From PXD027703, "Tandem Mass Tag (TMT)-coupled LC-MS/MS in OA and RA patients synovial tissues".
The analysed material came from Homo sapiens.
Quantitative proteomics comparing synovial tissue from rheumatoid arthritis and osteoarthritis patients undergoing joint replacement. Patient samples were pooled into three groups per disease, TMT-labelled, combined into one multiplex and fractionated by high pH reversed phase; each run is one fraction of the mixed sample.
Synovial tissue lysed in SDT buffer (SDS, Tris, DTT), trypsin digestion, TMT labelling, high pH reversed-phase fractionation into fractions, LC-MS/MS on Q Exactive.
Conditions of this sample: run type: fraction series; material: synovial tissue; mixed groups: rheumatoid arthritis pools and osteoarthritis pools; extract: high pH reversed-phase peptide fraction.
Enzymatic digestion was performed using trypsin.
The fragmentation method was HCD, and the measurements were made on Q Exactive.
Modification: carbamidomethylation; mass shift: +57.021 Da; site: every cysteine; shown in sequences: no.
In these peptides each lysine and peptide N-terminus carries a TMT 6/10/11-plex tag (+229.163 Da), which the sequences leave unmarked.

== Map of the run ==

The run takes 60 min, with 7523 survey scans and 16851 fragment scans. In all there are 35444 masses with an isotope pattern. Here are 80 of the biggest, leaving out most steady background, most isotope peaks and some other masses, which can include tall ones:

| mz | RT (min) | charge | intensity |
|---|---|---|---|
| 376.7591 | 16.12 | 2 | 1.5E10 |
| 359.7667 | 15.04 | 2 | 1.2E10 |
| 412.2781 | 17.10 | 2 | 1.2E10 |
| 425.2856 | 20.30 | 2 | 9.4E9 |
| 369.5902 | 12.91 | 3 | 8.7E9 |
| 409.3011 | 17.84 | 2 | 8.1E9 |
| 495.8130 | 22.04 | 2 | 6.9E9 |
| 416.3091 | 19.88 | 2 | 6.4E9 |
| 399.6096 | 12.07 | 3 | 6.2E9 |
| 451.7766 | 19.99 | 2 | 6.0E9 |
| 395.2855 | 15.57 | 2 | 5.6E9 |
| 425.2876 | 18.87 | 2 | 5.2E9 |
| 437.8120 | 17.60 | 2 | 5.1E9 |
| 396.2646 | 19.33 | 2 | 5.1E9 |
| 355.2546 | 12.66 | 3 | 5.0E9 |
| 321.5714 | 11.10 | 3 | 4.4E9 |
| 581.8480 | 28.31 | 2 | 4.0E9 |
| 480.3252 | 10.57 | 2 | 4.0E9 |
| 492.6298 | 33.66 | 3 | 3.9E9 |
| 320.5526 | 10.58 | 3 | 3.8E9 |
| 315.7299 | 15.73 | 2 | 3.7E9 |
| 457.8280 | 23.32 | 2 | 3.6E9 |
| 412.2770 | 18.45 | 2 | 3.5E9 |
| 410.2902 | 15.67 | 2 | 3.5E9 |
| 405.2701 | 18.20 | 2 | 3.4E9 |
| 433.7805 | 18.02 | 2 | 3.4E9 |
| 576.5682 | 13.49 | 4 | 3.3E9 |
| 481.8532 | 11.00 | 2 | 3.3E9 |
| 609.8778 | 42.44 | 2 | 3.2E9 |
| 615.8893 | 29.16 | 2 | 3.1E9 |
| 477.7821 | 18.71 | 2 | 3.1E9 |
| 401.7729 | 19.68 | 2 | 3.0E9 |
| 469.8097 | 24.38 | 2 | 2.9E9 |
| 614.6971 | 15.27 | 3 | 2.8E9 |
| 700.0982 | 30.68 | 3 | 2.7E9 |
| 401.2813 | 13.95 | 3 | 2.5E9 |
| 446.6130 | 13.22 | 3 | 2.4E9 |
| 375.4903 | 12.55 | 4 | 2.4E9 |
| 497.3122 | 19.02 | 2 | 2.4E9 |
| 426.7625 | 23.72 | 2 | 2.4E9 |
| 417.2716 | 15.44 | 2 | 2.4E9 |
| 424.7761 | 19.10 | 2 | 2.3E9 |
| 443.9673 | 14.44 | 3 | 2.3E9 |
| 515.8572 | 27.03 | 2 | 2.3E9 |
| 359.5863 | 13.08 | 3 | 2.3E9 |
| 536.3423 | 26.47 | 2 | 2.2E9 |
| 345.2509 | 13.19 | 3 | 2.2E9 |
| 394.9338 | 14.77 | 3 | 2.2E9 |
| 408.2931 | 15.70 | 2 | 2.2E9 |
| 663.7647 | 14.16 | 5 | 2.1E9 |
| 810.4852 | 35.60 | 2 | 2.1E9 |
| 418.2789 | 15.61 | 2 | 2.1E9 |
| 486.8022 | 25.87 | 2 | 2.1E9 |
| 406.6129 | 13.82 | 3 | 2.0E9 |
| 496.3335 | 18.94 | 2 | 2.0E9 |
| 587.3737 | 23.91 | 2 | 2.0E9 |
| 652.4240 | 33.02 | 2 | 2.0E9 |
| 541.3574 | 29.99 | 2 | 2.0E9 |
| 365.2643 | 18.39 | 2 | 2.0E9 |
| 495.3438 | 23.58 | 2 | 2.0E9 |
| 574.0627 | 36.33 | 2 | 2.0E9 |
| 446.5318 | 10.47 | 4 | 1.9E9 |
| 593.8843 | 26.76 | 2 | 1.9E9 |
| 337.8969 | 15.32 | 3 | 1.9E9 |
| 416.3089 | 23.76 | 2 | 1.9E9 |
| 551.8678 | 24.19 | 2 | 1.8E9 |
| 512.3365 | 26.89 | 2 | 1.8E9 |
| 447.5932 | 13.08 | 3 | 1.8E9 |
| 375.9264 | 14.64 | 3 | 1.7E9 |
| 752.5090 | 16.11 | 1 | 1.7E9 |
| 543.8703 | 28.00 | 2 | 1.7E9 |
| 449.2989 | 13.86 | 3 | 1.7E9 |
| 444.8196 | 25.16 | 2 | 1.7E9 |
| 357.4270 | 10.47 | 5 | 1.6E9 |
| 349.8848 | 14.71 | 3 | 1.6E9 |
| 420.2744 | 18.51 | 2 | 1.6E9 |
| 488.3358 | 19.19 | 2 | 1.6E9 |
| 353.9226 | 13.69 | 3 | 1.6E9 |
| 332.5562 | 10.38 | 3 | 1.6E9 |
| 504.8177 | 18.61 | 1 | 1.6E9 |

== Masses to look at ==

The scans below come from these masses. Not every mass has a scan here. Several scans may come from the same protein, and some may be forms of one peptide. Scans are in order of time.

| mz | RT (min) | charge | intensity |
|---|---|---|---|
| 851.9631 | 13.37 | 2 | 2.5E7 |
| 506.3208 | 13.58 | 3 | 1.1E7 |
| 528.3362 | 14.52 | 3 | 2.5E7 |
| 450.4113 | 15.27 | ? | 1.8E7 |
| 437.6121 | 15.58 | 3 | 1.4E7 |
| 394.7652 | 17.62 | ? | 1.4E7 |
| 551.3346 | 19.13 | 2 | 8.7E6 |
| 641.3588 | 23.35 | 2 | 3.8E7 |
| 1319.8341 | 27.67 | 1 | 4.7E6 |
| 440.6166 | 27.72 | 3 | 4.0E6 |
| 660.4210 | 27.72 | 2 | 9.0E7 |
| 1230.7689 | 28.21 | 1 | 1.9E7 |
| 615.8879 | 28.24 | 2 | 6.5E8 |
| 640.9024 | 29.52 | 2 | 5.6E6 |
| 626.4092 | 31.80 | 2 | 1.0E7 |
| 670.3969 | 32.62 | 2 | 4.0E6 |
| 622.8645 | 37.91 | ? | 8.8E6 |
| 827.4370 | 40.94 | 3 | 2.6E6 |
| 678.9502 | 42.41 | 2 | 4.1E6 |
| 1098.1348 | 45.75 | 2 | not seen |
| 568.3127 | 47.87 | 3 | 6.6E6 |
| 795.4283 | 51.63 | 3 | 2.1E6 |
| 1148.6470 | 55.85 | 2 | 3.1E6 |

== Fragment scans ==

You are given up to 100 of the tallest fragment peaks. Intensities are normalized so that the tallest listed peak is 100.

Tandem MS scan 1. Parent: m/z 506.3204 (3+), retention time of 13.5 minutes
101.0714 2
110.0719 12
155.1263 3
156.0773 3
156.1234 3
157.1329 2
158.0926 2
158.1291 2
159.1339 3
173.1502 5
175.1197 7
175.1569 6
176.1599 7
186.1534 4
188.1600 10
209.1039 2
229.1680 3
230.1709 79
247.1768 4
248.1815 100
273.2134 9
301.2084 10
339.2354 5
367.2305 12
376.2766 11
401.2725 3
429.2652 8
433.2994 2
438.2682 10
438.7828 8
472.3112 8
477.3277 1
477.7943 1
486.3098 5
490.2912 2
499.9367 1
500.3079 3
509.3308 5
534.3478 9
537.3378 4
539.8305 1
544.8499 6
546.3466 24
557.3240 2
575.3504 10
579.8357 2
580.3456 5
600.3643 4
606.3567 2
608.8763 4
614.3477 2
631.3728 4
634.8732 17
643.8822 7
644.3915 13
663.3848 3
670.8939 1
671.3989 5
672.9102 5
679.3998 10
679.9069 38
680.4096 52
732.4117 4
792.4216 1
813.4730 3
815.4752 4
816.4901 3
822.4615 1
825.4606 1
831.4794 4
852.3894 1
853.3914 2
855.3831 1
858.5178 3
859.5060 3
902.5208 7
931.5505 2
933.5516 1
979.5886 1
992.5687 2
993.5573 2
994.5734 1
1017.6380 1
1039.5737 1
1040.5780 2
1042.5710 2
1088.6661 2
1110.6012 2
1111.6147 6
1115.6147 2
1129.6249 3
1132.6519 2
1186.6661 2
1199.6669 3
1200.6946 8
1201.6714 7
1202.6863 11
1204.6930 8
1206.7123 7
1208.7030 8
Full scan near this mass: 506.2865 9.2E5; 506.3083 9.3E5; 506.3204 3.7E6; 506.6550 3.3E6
Proposed peptides:
1. AQAGGKP[+15.9949]GK, probability 90%
Protein: Adipocyte enhancer-binding protein 1 (AEBP1, Q8IUX7)
Peak annotations: {"101.0714": "immonium Q", "230.1709": "intact tag", "273.2134": "a_1", "301.2084": "b_1", "376.2766": "y_1", "401.2725": "a_2", "429.2652": "b_2", "433.2994": "y_2", "472.3112": "a_3", "477.7943": "b_6-17^2", "486.3098": "b_6^2", "500.3079": "b_3", "509.3308": "y_6^2", "544.8499": "y_7^2", "546.3466": "y_3", "557.3240": "b_4", "600.3643": "y_8-17^2", "608.8763": "y_8^2", "614.3477": "b_5", "1017.6380": "y_6", "1088.6661": "y_7"}

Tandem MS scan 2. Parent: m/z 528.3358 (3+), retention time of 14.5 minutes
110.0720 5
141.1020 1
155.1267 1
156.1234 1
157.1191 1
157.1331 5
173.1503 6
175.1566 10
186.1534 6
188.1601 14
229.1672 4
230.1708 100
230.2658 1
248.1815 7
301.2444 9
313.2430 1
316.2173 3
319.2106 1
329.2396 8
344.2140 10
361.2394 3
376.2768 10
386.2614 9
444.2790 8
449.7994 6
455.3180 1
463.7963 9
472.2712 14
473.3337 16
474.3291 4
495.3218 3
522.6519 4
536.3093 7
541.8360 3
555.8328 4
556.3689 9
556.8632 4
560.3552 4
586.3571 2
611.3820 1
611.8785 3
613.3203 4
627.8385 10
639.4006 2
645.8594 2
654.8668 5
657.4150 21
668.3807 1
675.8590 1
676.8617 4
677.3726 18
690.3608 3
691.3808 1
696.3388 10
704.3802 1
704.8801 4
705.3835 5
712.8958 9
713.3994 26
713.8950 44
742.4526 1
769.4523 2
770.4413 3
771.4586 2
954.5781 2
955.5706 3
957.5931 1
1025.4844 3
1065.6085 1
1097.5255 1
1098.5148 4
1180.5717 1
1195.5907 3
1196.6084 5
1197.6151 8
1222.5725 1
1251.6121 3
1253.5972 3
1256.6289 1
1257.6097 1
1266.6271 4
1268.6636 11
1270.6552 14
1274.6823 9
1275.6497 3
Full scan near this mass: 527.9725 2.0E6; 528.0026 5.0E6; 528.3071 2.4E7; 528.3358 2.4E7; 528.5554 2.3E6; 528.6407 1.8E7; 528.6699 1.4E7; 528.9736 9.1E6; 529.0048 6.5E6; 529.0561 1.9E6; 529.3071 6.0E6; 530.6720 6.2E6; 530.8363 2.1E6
Proposed peptides:
1. NQPKPSPK, probability 99%
Protein: Alpha-2-macroglobulin receptor-associated protein (LRPAP1, P30533)
Peak annotations: {"230.1708": "intact tag", "316.2173": "a_1", "344.2140": "b_1", "376.2768": "y_1", "444.2790": "a_2", "455.3180": "y_2-18", "463.7963": "b_4^2", "472.2712": "b_2", "473.3337": "y_2", "522.6519": "p-17^3", "555.8328": "b_6^2", "556.3689": "y_6^2", "560.3552": "y_3", "611.3820": "y_7-18^2", "611.8785": "y_7-17^2", "639.4006": "y_4-18", "657.4150": "y_4"}

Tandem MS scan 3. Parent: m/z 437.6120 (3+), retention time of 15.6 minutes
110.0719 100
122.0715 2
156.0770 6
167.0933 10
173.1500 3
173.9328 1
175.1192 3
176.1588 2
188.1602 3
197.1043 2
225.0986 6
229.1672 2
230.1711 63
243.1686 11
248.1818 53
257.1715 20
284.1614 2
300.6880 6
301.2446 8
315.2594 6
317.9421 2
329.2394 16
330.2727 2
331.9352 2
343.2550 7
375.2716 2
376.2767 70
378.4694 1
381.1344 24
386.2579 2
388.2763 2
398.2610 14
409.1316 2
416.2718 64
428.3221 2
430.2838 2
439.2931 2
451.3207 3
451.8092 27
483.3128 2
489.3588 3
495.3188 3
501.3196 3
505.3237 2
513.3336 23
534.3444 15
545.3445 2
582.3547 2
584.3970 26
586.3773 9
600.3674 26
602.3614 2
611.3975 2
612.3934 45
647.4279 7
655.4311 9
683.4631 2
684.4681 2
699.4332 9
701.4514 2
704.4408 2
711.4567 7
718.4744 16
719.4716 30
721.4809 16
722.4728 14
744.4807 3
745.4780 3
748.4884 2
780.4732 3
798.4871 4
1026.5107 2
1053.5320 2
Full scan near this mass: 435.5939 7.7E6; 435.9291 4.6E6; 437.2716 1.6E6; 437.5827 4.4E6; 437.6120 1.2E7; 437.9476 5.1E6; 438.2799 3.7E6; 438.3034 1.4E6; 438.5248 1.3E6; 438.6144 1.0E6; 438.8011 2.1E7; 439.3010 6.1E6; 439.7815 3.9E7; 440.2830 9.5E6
Proposed peptides:
1. VSPVVSHK, probability 99%
Protein: Integrin alpha-V (ITGAV, P06756)
Peak annotations: {"110.0719": "immonium H", "197.1043": "SH-28 internal", "225.0986": "SH internal", "230.1711": "intact tag", "257.1715": "y_2^2", "284.1614": "SPV internal", "300.6880": "y_3^2", "301.2446": "a_1", "329.2394": "b_1", "376.2767": "y_1", "388.2763": "a_2", "398.2610": "b_2-18", "416.2718": "b_2", "495.3188": "b_3-18", "582.3547": "y_3-18", "584.3970": "a_4", "600.3674": "y_3", "612.3934": "b_4", "683.4631": "a_5", "699.4332": "y_4", "711.4567": "b_5", "798.4871": "b_6"}

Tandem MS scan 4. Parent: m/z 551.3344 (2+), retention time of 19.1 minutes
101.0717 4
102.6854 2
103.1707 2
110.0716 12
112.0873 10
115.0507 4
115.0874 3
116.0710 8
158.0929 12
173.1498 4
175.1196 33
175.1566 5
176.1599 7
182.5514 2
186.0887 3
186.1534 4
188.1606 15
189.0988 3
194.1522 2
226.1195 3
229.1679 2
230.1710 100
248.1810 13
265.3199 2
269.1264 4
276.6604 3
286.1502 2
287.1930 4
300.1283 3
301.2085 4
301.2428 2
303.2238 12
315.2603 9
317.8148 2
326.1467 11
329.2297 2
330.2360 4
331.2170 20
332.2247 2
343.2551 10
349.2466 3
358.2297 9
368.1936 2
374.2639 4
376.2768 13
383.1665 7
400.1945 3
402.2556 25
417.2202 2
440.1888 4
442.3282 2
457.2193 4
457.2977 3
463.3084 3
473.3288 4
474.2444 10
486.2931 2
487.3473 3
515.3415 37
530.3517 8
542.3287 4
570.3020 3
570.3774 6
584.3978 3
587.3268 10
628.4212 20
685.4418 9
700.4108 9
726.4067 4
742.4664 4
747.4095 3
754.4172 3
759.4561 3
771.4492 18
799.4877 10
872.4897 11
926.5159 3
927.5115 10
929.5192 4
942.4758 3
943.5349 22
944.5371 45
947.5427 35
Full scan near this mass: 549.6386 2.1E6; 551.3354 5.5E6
Proposed peptides:
1. TALLGGGQR, probability 99%
Protein: Propionyl-CoA carboxylase beta chain, mitochondrial (PCCB, P05166)
Peak annotations: {"101.0717": "immonium Q", "112.0873": "immonium R-17", "158.0929": "y_1-17", "175.1196": "y_1", "230.1710": "intact tag", "286.1502": "y_2-17", "300.1283": "GGGQ internal", "303.2238": "a_1", "331.2170": "b_1", "374.2639": "a_2", "400.1945": "y_4-17", "402.2556": "b_2", "417.2202": "y_4", "457.2193": "y_5-17", "474.2444": "y_5", "487.3473": "a_3", "515.3415": "b_3", "542.3287": "p-18^2", "570.3020": "y_6-17", "587.3268": "y_6", "628.4212": "b_4", "685.4418": "b_5", "700.4108": "y_7", "742.4664": "b_6", "754.4172": "y_8-17", "771.4492": "y_8", "799.4877": "b_7"}

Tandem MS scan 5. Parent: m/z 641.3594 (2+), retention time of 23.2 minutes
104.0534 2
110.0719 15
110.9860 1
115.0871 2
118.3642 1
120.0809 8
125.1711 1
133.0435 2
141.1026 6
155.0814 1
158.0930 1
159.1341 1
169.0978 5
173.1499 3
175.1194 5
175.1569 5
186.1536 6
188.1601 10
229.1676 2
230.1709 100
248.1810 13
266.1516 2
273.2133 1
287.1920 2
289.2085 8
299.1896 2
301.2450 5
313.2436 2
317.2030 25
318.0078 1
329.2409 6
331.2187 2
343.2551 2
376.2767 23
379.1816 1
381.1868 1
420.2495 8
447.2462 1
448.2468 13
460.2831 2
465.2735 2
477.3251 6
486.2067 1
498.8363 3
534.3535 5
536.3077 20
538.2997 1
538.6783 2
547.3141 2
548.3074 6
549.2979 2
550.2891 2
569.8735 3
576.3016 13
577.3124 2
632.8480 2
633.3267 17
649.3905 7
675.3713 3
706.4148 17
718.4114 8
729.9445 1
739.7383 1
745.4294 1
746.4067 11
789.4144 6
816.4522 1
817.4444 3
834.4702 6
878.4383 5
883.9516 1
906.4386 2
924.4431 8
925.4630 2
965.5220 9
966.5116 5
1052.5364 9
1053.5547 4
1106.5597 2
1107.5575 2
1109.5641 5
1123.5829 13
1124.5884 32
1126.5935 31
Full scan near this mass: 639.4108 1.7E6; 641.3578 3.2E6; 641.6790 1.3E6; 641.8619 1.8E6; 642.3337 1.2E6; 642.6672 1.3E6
Proposed peptides:
1. SMQGLCK, probability 99%
Protein: Solute carrier family 25 member 3 (SLC25A3, Q00325)
Peak annotations: {"104.0534": "immonium M", "133.0435": "immonium C(cam)", "230.1709": "intact tag", "289.2085": "a_1", "317.2030": "b_1", "376.2767": "y_1", "420.2495": "a_2", "448.2468": "b_2", "536.3077": "y_2", "548.3074": "a_3", "576.3016": "b_3", "632.8480": "p-17^2", "633.3267": "b_4", "649.3905": "y_3", "706.4148": "y_4", "718.4114": "a_5", "746.4067": "b_5", "817.4444": "y_5-17", "834.4702": "y_5", "906.4386": "b_6", "965.5220": "y_6"}

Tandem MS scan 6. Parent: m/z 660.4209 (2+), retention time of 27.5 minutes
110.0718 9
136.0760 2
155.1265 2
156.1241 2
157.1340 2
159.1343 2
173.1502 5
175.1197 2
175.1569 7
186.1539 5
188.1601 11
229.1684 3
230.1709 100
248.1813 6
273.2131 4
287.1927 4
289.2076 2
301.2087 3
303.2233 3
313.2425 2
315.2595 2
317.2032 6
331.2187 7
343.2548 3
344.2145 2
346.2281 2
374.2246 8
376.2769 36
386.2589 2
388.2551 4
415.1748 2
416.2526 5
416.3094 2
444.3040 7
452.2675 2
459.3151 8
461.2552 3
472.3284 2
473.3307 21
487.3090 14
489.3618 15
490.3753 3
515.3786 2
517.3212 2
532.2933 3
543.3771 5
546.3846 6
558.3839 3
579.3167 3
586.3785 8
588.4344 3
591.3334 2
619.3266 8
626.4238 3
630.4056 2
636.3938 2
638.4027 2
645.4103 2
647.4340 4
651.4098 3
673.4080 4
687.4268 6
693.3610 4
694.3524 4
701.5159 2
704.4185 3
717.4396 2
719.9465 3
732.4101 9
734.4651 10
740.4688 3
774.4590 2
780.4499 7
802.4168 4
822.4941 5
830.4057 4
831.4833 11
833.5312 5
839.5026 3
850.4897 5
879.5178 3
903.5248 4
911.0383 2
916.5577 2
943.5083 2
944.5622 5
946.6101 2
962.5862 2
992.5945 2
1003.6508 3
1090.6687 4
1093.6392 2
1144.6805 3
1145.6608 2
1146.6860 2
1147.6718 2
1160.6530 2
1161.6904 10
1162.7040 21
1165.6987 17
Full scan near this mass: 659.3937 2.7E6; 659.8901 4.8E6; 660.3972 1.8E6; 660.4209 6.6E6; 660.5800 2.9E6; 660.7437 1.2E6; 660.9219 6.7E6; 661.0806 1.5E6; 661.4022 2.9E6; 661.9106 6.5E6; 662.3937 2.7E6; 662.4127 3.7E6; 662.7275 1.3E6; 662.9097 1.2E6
Proposed peptides:
1. GSSASLVLK, probability 99%
Protein: Solute carrier family 25 member 3 (SLC25A3, Q00325)
Peak annotations: {"230.1709": "intact tag", "287.1927": "b_1", "346.2281": "a_2", "374.2246": "b_2", "376.2769": "y_1", "386.2589": "y_5-17^2", "461.2552": "b_3", "472.3284": "y_2-17", "489.3618": "y_2", "517.3212": "y_8^2", "532.2933": "b_4", "588.4344": "y_3", "591.3334": "a_5", "619.3266": "b_5", "651.4098": "p-18^2", "701.5159": "y_4", "704.4185": "a_6", "732.4101": "b_6", "831.4833": "b_7", "944.5622": "b_8", "946.6101": "y_7"}

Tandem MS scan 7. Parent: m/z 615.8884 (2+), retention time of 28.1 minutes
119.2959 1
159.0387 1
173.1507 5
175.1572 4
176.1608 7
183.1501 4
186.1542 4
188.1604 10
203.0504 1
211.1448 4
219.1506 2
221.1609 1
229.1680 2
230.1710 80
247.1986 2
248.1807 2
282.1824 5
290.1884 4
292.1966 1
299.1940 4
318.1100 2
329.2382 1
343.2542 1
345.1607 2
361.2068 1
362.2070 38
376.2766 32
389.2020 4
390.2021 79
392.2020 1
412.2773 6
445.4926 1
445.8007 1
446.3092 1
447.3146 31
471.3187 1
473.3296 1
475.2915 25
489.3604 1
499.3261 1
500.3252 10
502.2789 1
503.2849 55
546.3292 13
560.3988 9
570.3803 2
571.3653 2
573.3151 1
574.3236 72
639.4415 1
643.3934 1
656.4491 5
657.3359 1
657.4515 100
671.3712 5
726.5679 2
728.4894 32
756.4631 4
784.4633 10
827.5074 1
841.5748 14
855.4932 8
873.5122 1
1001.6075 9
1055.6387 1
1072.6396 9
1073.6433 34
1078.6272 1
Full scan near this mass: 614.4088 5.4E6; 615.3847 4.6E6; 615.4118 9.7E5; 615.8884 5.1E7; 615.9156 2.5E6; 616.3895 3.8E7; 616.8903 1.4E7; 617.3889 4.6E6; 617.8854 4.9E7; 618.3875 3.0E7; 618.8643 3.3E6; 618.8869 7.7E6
Proposed peptides:
1. MAAAPALK, probability 90%
Protein: Alpha-mannosidase 2C1 (MAN2C1, Q9NTJ4)
Peak annotations: {"230.1710": "intact tag", "282.1824": "PAL internal", "361.2068": "b_1", "376.2766": "y_1", "475.2915": "a_3", "489.3604": "y_2", "503.2849": "b_3", "546.3292": "a_4", "560.3988": "y_3", "574.3236": "b_4", "639.4415": "y_4-18", "657.4515": "y_4", "671.3712": "b_5", "728.4894": "y_5", "827.5074": "a_7", "855.4932": "b_7"}

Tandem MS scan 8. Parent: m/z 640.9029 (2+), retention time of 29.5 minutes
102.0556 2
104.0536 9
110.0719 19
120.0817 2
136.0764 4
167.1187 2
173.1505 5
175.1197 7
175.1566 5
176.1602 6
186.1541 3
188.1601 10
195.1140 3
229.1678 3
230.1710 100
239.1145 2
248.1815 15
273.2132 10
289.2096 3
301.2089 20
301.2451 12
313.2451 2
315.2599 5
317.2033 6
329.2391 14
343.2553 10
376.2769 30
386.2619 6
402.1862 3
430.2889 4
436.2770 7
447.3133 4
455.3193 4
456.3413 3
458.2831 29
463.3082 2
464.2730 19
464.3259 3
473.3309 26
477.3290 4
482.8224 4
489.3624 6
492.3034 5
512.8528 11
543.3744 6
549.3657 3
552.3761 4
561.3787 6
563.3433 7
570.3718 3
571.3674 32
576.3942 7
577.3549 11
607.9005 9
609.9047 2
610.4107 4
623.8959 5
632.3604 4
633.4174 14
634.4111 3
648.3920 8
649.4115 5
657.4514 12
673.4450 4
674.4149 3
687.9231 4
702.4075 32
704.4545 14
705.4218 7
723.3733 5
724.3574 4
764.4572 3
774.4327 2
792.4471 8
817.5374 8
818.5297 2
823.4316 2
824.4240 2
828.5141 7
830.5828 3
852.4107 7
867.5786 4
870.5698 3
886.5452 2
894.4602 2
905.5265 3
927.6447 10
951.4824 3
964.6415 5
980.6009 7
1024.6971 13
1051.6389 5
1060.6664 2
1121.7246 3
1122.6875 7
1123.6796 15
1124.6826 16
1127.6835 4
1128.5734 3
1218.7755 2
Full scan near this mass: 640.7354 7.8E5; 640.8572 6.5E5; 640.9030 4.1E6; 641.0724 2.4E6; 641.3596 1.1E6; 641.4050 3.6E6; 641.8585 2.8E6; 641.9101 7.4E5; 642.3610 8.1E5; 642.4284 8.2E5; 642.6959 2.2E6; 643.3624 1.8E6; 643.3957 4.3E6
Proposed peptides:
1. AYLAGSIK, probability 99%
Protein: DENN domain-containing protein 10 (DENND10, Q8TCE6)
Peak annotations: {"136.0764": "immonium Y", "230.1710": "intact tag", "273.2132": "a_1", "301.2089": "b_1", "376.2769": "y_1", "436.2770": "a_2", "464.2730": "b_2", "489.3624": "y_2", "549.3657": "a_3", "576.3942": "y_3", "577.3549": "b_3", "633.4174": "y_4", "648.3920": "b_4", "704.4545": "y_5", "705.4218": "b_5", "764.4572": "a_6", "774.4327": "b_6-18", "792.4471": "b_6", "817.5374": "y_6", "905.5265": "b_7", "980.6009": "y_7"}

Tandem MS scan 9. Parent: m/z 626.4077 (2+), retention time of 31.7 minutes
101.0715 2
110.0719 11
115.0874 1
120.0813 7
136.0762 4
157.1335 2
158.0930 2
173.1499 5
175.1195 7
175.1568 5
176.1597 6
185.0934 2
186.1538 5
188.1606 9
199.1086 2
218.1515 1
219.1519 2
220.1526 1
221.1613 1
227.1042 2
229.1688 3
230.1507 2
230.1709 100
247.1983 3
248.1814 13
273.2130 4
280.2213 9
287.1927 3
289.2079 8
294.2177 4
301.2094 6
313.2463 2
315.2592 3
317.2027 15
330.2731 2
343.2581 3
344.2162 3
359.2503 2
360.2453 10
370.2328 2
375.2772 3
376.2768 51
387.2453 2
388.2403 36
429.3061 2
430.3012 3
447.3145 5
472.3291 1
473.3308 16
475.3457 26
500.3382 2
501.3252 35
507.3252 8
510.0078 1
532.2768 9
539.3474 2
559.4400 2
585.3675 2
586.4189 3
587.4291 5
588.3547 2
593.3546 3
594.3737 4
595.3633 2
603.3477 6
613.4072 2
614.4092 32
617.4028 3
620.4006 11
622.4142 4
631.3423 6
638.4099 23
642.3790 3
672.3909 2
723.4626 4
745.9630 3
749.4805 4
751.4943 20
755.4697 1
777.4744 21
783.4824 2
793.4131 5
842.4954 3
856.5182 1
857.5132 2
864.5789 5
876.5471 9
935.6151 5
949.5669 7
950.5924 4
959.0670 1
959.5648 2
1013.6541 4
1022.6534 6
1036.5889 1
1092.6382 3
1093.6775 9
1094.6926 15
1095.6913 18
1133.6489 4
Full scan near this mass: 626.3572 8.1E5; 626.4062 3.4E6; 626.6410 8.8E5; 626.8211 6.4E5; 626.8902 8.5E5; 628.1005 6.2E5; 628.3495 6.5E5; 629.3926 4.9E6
Proposed peptides:
1. SAILYVK, probability 99%
Protein: Integrin alpha-V (ITGAV, P06756)
Peak annotations: {"136.0762": "immonium Y", "230.1709": "intact tag", "289.2079": "a_1", "317.2027": "b_1", "359.2503": "y_1-17", "360.2453": "a_2", "370.2328": "b_2-18", "376.2768": "y_1", "388.2403": "b_2", "473.3308": "a_3", "475.3457": "y_2", "501.3252": "b_3", "586.4189": "a_4", "614.4092": "b_4", "617.4028": "p-18^2", "620.4006": "y_3-18", "638.4099": "y_3", "749.4805": "a_5", "751.4943": "y_4", "777.4744": "b_5", "864.5789": "y_5", "876.5471": "b_6", "935.6151": "y_6"}

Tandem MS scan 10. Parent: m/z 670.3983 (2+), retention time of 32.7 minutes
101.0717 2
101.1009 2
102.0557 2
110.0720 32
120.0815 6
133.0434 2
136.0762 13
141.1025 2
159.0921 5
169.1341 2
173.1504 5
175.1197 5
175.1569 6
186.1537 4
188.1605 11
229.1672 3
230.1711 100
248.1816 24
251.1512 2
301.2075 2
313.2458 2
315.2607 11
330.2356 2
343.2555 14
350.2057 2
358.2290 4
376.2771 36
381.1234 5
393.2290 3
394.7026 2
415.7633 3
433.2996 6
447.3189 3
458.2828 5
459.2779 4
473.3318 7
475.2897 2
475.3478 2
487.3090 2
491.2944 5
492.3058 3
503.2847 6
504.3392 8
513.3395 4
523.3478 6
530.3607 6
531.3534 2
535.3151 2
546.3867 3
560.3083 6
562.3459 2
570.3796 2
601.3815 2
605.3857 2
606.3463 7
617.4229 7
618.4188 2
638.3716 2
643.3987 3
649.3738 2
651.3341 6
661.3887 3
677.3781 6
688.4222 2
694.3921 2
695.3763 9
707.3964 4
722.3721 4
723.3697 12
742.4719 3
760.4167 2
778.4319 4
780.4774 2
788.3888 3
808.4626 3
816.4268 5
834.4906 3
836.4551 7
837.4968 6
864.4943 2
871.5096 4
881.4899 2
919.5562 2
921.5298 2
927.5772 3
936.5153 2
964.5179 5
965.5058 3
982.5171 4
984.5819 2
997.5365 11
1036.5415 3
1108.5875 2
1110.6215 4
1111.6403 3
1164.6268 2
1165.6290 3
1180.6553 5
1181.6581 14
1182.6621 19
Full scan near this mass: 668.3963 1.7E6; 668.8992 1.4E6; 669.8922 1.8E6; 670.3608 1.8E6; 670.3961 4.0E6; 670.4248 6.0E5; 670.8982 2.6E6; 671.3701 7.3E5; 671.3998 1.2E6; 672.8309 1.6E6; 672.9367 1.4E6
Proposed peptides:
1. LCGYLQK, probability 99%
Protein: TBC1 domain family member 2B (TBC1D2B, Q9UPU7)
Peak annotations: {"101.0717": "immonium Q", "133.0434": "immonium C(cam)", "136.0762": "immonium Y", "230.1711": "intact tag", "315.2607": "a_1", "343.2555": "b_1", "376.2771": "y_1", "381.1234": "CGY internal", "475.2897": "a_2", "487.3090": "y_2-17", "503.2847": "b_2", "504.3392": "y_2", "560.3083": "b_3", "617.4229": "y_3", "661.3887": "p-18^2", "695.3763": "a_4", "723.3697": "b_4", "780.4774": "y_4", "808.4626": "a_5", "836.4551": "b_5", "837.4968": "y_5", "936.5153": "a_6", "964.5179": "b_6", "997.5365": "y_6"}

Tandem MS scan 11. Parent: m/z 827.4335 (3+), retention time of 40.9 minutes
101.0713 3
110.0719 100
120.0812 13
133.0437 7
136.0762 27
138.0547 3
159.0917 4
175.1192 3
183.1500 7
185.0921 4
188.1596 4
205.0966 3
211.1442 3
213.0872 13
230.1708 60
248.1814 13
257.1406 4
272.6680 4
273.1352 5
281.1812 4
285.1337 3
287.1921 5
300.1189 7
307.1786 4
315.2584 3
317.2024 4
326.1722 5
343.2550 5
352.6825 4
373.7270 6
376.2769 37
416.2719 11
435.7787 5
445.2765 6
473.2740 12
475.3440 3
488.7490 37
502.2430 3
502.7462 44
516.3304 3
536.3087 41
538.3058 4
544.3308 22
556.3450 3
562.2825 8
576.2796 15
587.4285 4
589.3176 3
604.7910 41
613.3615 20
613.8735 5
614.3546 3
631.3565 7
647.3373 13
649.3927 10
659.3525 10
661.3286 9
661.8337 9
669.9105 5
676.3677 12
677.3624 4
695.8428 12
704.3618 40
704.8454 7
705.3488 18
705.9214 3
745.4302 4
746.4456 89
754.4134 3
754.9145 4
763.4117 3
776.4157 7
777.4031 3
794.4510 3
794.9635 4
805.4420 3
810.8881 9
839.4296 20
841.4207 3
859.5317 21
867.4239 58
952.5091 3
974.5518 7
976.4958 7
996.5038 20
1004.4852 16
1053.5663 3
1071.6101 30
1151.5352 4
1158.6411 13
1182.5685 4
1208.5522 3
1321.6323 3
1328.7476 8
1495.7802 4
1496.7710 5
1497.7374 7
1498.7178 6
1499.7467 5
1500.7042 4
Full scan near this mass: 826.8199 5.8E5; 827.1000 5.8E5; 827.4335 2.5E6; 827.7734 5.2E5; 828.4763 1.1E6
Proposed peptides: unknown

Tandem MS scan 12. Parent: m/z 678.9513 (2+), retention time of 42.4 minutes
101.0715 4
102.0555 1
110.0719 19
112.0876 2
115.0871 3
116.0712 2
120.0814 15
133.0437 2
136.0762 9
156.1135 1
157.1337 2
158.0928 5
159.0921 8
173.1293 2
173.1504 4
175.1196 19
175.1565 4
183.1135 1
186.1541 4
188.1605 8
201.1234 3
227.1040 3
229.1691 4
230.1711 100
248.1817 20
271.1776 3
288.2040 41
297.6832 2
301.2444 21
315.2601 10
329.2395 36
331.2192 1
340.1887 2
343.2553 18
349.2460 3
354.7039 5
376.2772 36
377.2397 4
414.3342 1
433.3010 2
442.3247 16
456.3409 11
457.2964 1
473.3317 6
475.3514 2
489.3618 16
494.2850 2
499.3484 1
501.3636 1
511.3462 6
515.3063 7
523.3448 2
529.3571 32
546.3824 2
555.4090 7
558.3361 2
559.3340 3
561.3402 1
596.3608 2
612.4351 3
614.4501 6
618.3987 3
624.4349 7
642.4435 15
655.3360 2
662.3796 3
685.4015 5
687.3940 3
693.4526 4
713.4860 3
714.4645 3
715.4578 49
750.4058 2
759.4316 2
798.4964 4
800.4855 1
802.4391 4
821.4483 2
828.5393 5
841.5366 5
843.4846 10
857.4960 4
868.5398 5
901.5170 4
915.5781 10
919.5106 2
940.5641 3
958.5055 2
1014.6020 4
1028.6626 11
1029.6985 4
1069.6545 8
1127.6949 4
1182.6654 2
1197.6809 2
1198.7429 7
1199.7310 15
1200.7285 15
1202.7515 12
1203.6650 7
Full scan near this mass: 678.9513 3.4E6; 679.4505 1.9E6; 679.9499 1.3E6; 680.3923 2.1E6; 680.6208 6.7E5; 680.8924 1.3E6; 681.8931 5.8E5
Proposed peptides:
1. VISLPELK, probability 99%
Protein: SPARC-related modular calcium-binding protein 1 (SMOC1, Q9H4F8)
Peak annotations: {"102.0555": "immonium E", "230.1711": "intact tag", "301.2444": "a_1", "329.2395": "b_1", "340.1887": "LPE internal", "376.2772": "y_1", "414.3342": "a_2", "442.3247": "b_2", "489.3618": "y_2", "501.3636": "a_3", "511.3462": "b_3-18", "529.3571": "b_3", "614.4501": "a_4", "618.3987": "y_3", "624.4349": "b_4-18", "642.4435": "b_4", "715.4578": "y_4", "828.5393": "y_5", "868.5398": "b_6", "915.5781": "y_6", "1028.6626": "y_7"}
Likely also present: VADIGLAAWGR, charge 2, m/z 679.40; its peaks: y_1 175.1196, b_3 515.3063, b_6 798.4964, y_8 843.4846, b_8 940.5641

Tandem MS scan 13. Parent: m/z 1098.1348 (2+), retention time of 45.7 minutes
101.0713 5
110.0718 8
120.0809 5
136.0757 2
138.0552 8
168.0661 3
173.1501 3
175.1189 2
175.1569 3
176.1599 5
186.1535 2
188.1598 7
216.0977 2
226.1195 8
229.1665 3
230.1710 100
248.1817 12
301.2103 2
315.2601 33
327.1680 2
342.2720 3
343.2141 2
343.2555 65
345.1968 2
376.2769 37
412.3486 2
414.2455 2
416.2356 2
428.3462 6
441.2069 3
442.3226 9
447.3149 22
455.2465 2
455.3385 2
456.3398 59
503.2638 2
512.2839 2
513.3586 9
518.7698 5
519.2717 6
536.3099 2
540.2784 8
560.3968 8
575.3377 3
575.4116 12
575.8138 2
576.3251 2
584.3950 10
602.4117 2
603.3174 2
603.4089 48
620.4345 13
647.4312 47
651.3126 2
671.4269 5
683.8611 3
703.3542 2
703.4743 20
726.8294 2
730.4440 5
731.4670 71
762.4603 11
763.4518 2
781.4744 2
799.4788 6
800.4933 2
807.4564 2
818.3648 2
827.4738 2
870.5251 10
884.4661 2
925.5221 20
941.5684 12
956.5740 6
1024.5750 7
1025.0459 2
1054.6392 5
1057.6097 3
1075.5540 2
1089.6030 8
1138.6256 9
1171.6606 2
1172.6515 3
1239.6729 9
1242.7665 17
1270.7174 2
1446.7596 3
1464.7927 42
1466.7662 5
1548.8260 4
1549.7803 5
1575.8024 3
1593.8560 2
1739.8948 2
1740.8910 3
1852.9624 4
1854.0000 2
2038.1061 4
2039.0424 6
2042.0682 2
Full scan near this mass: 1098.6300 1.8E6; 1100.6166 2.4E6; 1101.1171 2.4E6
Proposed peptides:
1. ILFQPQTNVYDSLAK, probability 99%
Protein: Protein transport protein Sec24D (SEC24D, O94855)
Peak annotations: {"101.0713": "immonium Q", "120.0809": "immonium F", "136.0757": "immonium Y", "216.0977": "TN internal", "226.1195": "QP internal", "230.1710": "intact tag", "315.2601": "a_1", "327.1680": "PQT internal", "343.2555": "b_1", "376.2769": "y_1", "428.3462": "a_2", "441.2069": "PQTN internal", "447.3149": "y_2", "456.3398": "b_2", "540.2784": "PQTNV internal", "560.3968": "y_3", "575.4116": "a_3", "603.4089": "b_3", "647.4312": "y_4", "703.4743": "a_4", "731.4670": "b_4", "762.4603": "y_5", "925.5221": "y_6", "956.5740": "b_6", "1024.5750": "y_7", "1057.6097": "b_7", "1089.6030": "p-17^2", "1138.6256": "y_8", "1171.6606": "b_8", "1239.6729": "y_9", "1270.7174": "b_9", "1446.7596": "y_11-18", "1464.7927": "y_11", "1548.8260": "b_11", "1575.8024": "y_12-17", "1739.8948": "y_13", "1740.8910": "y_13 M+1"}

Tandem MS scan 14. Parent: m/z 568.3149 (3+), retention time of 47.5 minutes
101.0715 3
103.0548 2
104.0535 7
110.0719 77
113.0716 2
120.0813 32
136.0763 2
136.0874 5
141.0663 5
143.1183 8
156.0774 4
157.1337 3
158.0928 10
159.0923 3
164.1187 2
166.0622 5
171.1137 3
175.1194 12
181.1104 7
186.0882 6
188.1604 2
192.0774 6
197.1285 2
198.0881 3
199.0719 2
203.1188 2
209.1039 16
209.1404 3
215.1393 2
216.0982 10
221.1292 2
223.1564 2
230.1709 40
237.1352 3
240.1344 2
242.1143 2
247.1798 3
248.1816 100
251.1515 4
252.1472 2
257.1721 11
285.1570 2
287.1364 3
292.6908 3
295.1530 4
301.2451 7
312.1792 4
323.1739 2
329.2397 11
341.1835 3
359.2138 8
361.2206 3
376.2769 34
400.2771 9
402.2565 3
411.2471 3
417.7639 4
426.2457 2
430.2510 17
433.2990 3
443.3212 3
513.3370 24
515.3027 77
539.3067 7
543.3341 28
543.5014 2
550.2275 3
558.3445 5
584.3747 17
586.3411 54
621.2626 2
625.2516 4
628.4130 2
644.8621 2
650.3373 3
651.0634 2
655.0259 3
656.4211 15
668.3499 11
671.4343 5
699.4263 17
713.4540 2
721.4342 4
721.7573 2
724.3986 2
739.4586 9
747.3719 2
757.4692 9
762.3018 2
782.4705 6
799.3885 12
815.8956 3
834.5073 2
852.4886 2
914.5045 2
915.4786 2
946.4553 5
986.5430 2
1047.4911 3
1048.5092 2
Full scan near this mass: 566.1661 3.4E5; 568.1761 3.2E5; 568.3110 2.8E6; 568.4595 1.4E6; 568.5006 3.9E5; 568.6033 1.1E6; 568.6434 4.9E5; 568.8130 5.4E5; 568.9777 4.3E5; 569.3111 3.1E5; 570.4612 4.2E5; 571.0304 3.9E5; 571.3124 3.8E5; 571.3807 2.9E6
Proposed peptides:
1. EALLTFMEQVHR, probability 90%
Protein: Adipocyte enhancer-binding protein 1 (AEBP1, Q8IUX7)
Peak annotations: {"101.0715": "immonium Q", "104.0535": "immonium M", "110.0719": "immonium H", "120.0813": "immonium F", "158.0928": "y_1-17", "175.1194": "y_1", "230.1709": "intact tag", "295.1530": "y_2-17", "312.1792": "y_2", "359.2138": "b_1", "402.2565": "a_2", "411.2471": "y_3", "430.2510": "b_2", "539.3067": "y_4", "543.3341": "b_3", "650.3373": "y_5-18", "656.4211": "b_4", "668.3499": "y_5", "739.4586": "b_5-18", "757.4692": "b_5", "799.3885": "y_6", "946.4553": "y_7"}

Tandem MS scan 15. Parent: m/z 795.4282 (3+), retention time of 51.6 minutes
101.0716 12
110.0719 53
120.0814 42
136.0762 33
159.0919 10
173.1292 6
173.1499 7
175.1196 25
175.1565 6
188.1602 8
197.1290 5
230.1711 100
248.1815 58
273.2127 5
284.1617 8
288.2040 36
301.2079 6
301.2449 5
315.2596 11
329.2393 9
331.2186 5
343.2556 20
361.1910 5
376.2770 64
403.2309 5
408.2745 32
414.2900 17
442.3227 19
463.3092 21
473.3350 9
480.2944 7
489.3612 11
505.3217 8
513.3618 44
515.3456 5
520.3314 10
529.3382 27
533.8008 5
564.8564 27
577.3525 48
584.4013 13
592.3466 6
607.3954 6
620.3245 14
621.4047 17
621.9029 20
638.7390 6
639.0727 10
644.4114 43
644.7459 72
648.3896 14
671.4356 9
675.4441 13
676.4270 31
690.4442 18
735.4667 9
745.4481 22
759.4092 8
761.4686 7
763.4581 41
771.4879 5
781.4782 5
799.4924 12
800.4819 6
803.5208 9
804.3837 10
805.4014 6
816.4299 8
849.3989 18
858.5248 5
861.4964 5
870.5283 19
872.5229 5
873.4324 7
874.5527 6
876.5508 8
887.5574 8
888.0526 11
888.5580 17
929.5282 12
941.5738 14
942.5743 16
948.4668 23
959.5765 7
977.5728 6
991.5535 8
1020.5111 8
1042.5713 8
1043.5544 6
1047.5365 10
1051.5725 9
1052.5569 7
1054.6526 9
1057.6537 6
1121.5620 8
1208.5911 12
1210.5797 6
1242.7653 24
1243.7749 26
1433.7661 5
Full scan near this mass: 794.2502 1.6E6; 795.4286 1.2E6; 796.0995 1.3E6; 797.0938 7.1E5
Proposed peptides:
1. ALVYSITAQSTFNDLQDLR, probability 99%
Protein: Ras-related protein Rap-1A (RAP1A, P62834) (or a close relative)
Peak annotations: {"101.0716": "immonium Q", "120.0814": "immonium F", "136.0762": "immonium Y", "175.1196": "y_1", "230.1711": "intact tag", "273.2127": "a_1", "288.2040": "y_2", "301.2079": "b_1", "403.2309": "y_3", "414.2900": "b_2", "513.3618": "b_3", "676.4270": "b_4", "735.4667": "a_5", "745.4481": "b_5-18", "759.4092": "y_6", "763.4581": "b_5", "858.5248": "b_6-18", "873.4324": "y_7", "876.5508": "b_6", "959.5765": "b_7-18", "1020.5111": "y_8", "1121.5620": "y_9", "1208.5911": "y_10"}

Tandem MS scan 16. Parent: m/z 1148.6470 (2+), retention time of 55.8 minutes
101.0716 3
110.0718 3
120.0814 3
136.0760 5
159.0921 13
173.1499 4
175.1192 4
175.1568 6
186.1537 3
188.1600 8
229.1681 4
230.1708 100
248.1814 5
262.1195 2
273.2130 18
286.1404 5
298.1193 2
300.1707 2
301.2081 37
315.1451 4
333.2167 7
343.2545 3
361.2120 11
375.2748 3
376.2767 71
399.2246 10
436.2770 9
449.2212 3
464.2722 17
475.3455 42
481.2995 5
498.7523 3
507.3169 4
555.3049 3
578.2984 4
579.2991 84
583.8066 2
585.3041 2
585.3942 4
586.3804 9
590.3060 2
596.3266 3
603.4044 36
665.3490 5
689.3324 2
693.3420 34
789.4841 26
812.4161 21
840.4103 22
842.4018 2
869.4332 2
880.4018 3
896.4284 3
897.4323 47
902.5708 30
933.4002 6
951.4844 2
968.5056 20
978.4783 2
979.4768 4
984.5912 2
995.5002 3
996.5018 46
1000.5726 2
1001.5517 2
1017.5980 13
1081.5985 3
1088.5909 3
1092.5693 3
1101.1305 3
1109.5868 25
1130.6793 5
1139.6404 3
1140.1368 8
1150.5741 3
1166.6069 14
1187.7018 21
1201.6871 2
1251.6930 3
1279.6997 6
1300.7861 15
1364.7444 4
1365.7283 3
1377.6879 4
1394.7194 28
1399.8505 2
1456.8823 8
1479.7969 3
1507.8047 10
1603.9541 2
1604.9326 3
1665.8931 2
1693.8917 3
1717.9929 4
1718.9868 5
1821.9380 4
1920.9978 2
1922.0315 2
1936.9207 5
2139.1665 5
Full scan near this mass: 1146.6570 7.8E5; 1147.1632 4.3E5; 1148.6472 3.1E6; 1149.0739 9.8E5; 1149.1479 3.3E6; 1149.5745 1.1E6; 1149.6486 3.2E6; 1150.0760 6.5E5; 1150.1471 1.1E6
Proposed peptides:
1. AYDNFGVLGLDLWQVK, probability 99%
Protein: Calreticulin (CALR, P27797)
Peak annotations: {"101.0716": "immonium Q", "120.0814": "immonium F", "136.0760": "immonium Y", "159.0921": "immonium W", "230.1708": "intact tag", "262.1195": "NF internal", "273.2130": "a_1", "286.1404": "GLD internal", "300.1707": "LW internal", "301.2081": "b_1", "315.1451": "WQ internal", "376.2767": "y_1", "399.2246": "LGLD internal", "436.2770": "a_2", "464.2722": "b_2", "475.3455": "y_2", "579.2991": "b_3", "585.3942": "y_3-18", "586.3804": "y_3-17", "603.4044": "y_3", "665.3490": "a_4", "693.3420": "b_4", "789.4841": "y_4", "812.4161": "a_5", "840.4103": "b_5", "869.4332": "a_6", "880.4018": "b_6-17", "897.4323": "b_6", "902.5708": "y_5", "968.5056": "a_7", "979.4768": "b_7-17", "996.5018": "b_7", "1000.5726": "y_6-17", "1017.5980": "y_6", "1092.5693": "b_8-17", "1109.5868": "b_8", "1130.6793": "y_7", "1139.6404": "p-18^2", "1140.1368": "p-17^2", "1166.6069": "b_9", "1187.7018": "y_8", "1251.6930": "a_10", "1279.6997": "b_10", "1300.7861": "y_9", "1377.6879": "b_11-17", "1394.7194": "b_11", "1399.8505": "y_10", "1456.8823": "y_11", "1507.8047": "b_12", "1603.9541": "y_12", "1665.8931": "a_13", "1693.8917": "b_13", "1717.9929": "y_13", "1718.9868": "y_13 M+1", "1821.9380": "b_14", "1920.9978": "b_15"}

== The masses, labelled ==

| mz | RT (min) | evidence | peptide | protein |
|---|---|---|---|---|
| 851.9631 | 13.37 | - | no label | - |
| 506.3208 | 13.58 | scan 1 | AQAGGKP[+15.9949]GK | AEBP1 |
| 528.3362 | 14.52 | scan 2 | NQPKPSPK | LRPAP1 |
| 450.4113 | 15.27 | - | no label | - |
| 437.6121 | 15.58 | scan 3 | VSPVVSHK | ITGAV |
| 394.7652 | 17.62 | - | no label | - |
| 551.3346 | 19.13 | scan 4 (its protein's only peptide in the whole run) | TALLGGGQR | PCCB (rests on one peptide) |
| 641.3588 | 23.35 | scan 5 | SMQGLCK | SLC25A3 |
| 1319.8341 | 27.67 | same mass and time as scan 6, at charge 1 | GSSASLVLK | SLC25A3 |
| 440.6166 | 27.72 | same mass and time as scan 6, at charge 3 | GSSASLVLK | SLC25A3 |
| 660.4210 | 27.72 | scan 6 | GSSASLVLK | SLC25A3 |
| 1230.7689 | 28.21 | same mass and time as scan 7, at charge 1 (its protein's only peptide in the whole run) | MAAAPALK | MAN2C1 (rests on one peptide) |
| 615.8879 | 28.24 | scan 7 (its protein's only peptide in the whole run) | MAAAPALK | MAN2C1 (rests on one peptide) |
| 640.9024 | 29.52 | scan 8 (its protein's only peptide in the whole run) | AYLAGSIK | DENND10 (rests on one peptide) |
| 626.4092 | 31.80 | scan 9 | SAILYVK | ITGAV |
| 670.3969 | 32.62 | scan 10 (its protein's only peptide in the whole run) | LCGYLQK | TBC1D2B (rests on one peptide) |
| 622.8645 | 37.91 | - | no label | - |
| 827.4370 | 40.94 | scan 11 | no label | - |
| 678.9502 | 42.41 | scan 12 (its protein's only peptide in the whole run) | VISLPELK | SMOC1 (rests on one peptide) |
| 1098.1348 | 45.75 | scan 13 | ILFQPQTNVYDSLAK | SEC24D |
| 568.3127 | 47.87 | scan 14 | EALLTFMEQVHR | AEBP1 |
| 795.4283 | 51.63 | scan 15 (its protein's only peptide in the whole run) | ALVYSITAQSTFNDLQDLR | RAP1A (or a close relative) (rests on one peptide) |
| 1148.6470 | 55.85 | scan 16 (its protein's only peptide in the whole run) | AYDNFGVLGLDLWQVK | CALR (rests on one peptide) |

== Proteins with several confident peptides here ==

- Scans 1 and 14: 2 peptides of Adipocyte enhancer-binding protein 1 (AEBP1, Q8IUX7). These scans cover residues 69-77 and 895-906 of its 1158 residues.
- Scans 3 and 9: 2 peptides of Integrin alpha-V (ITGAV, P06756). These scans cover residues 756-763 and 924-930 of its 1048 residues.
- Scans 5 and 6: 2 peptides of Solute carrier family 25 member 3 (SLC25A3, Q00325). These scans cover residues 131-137 and 296-304 of its 362 residues.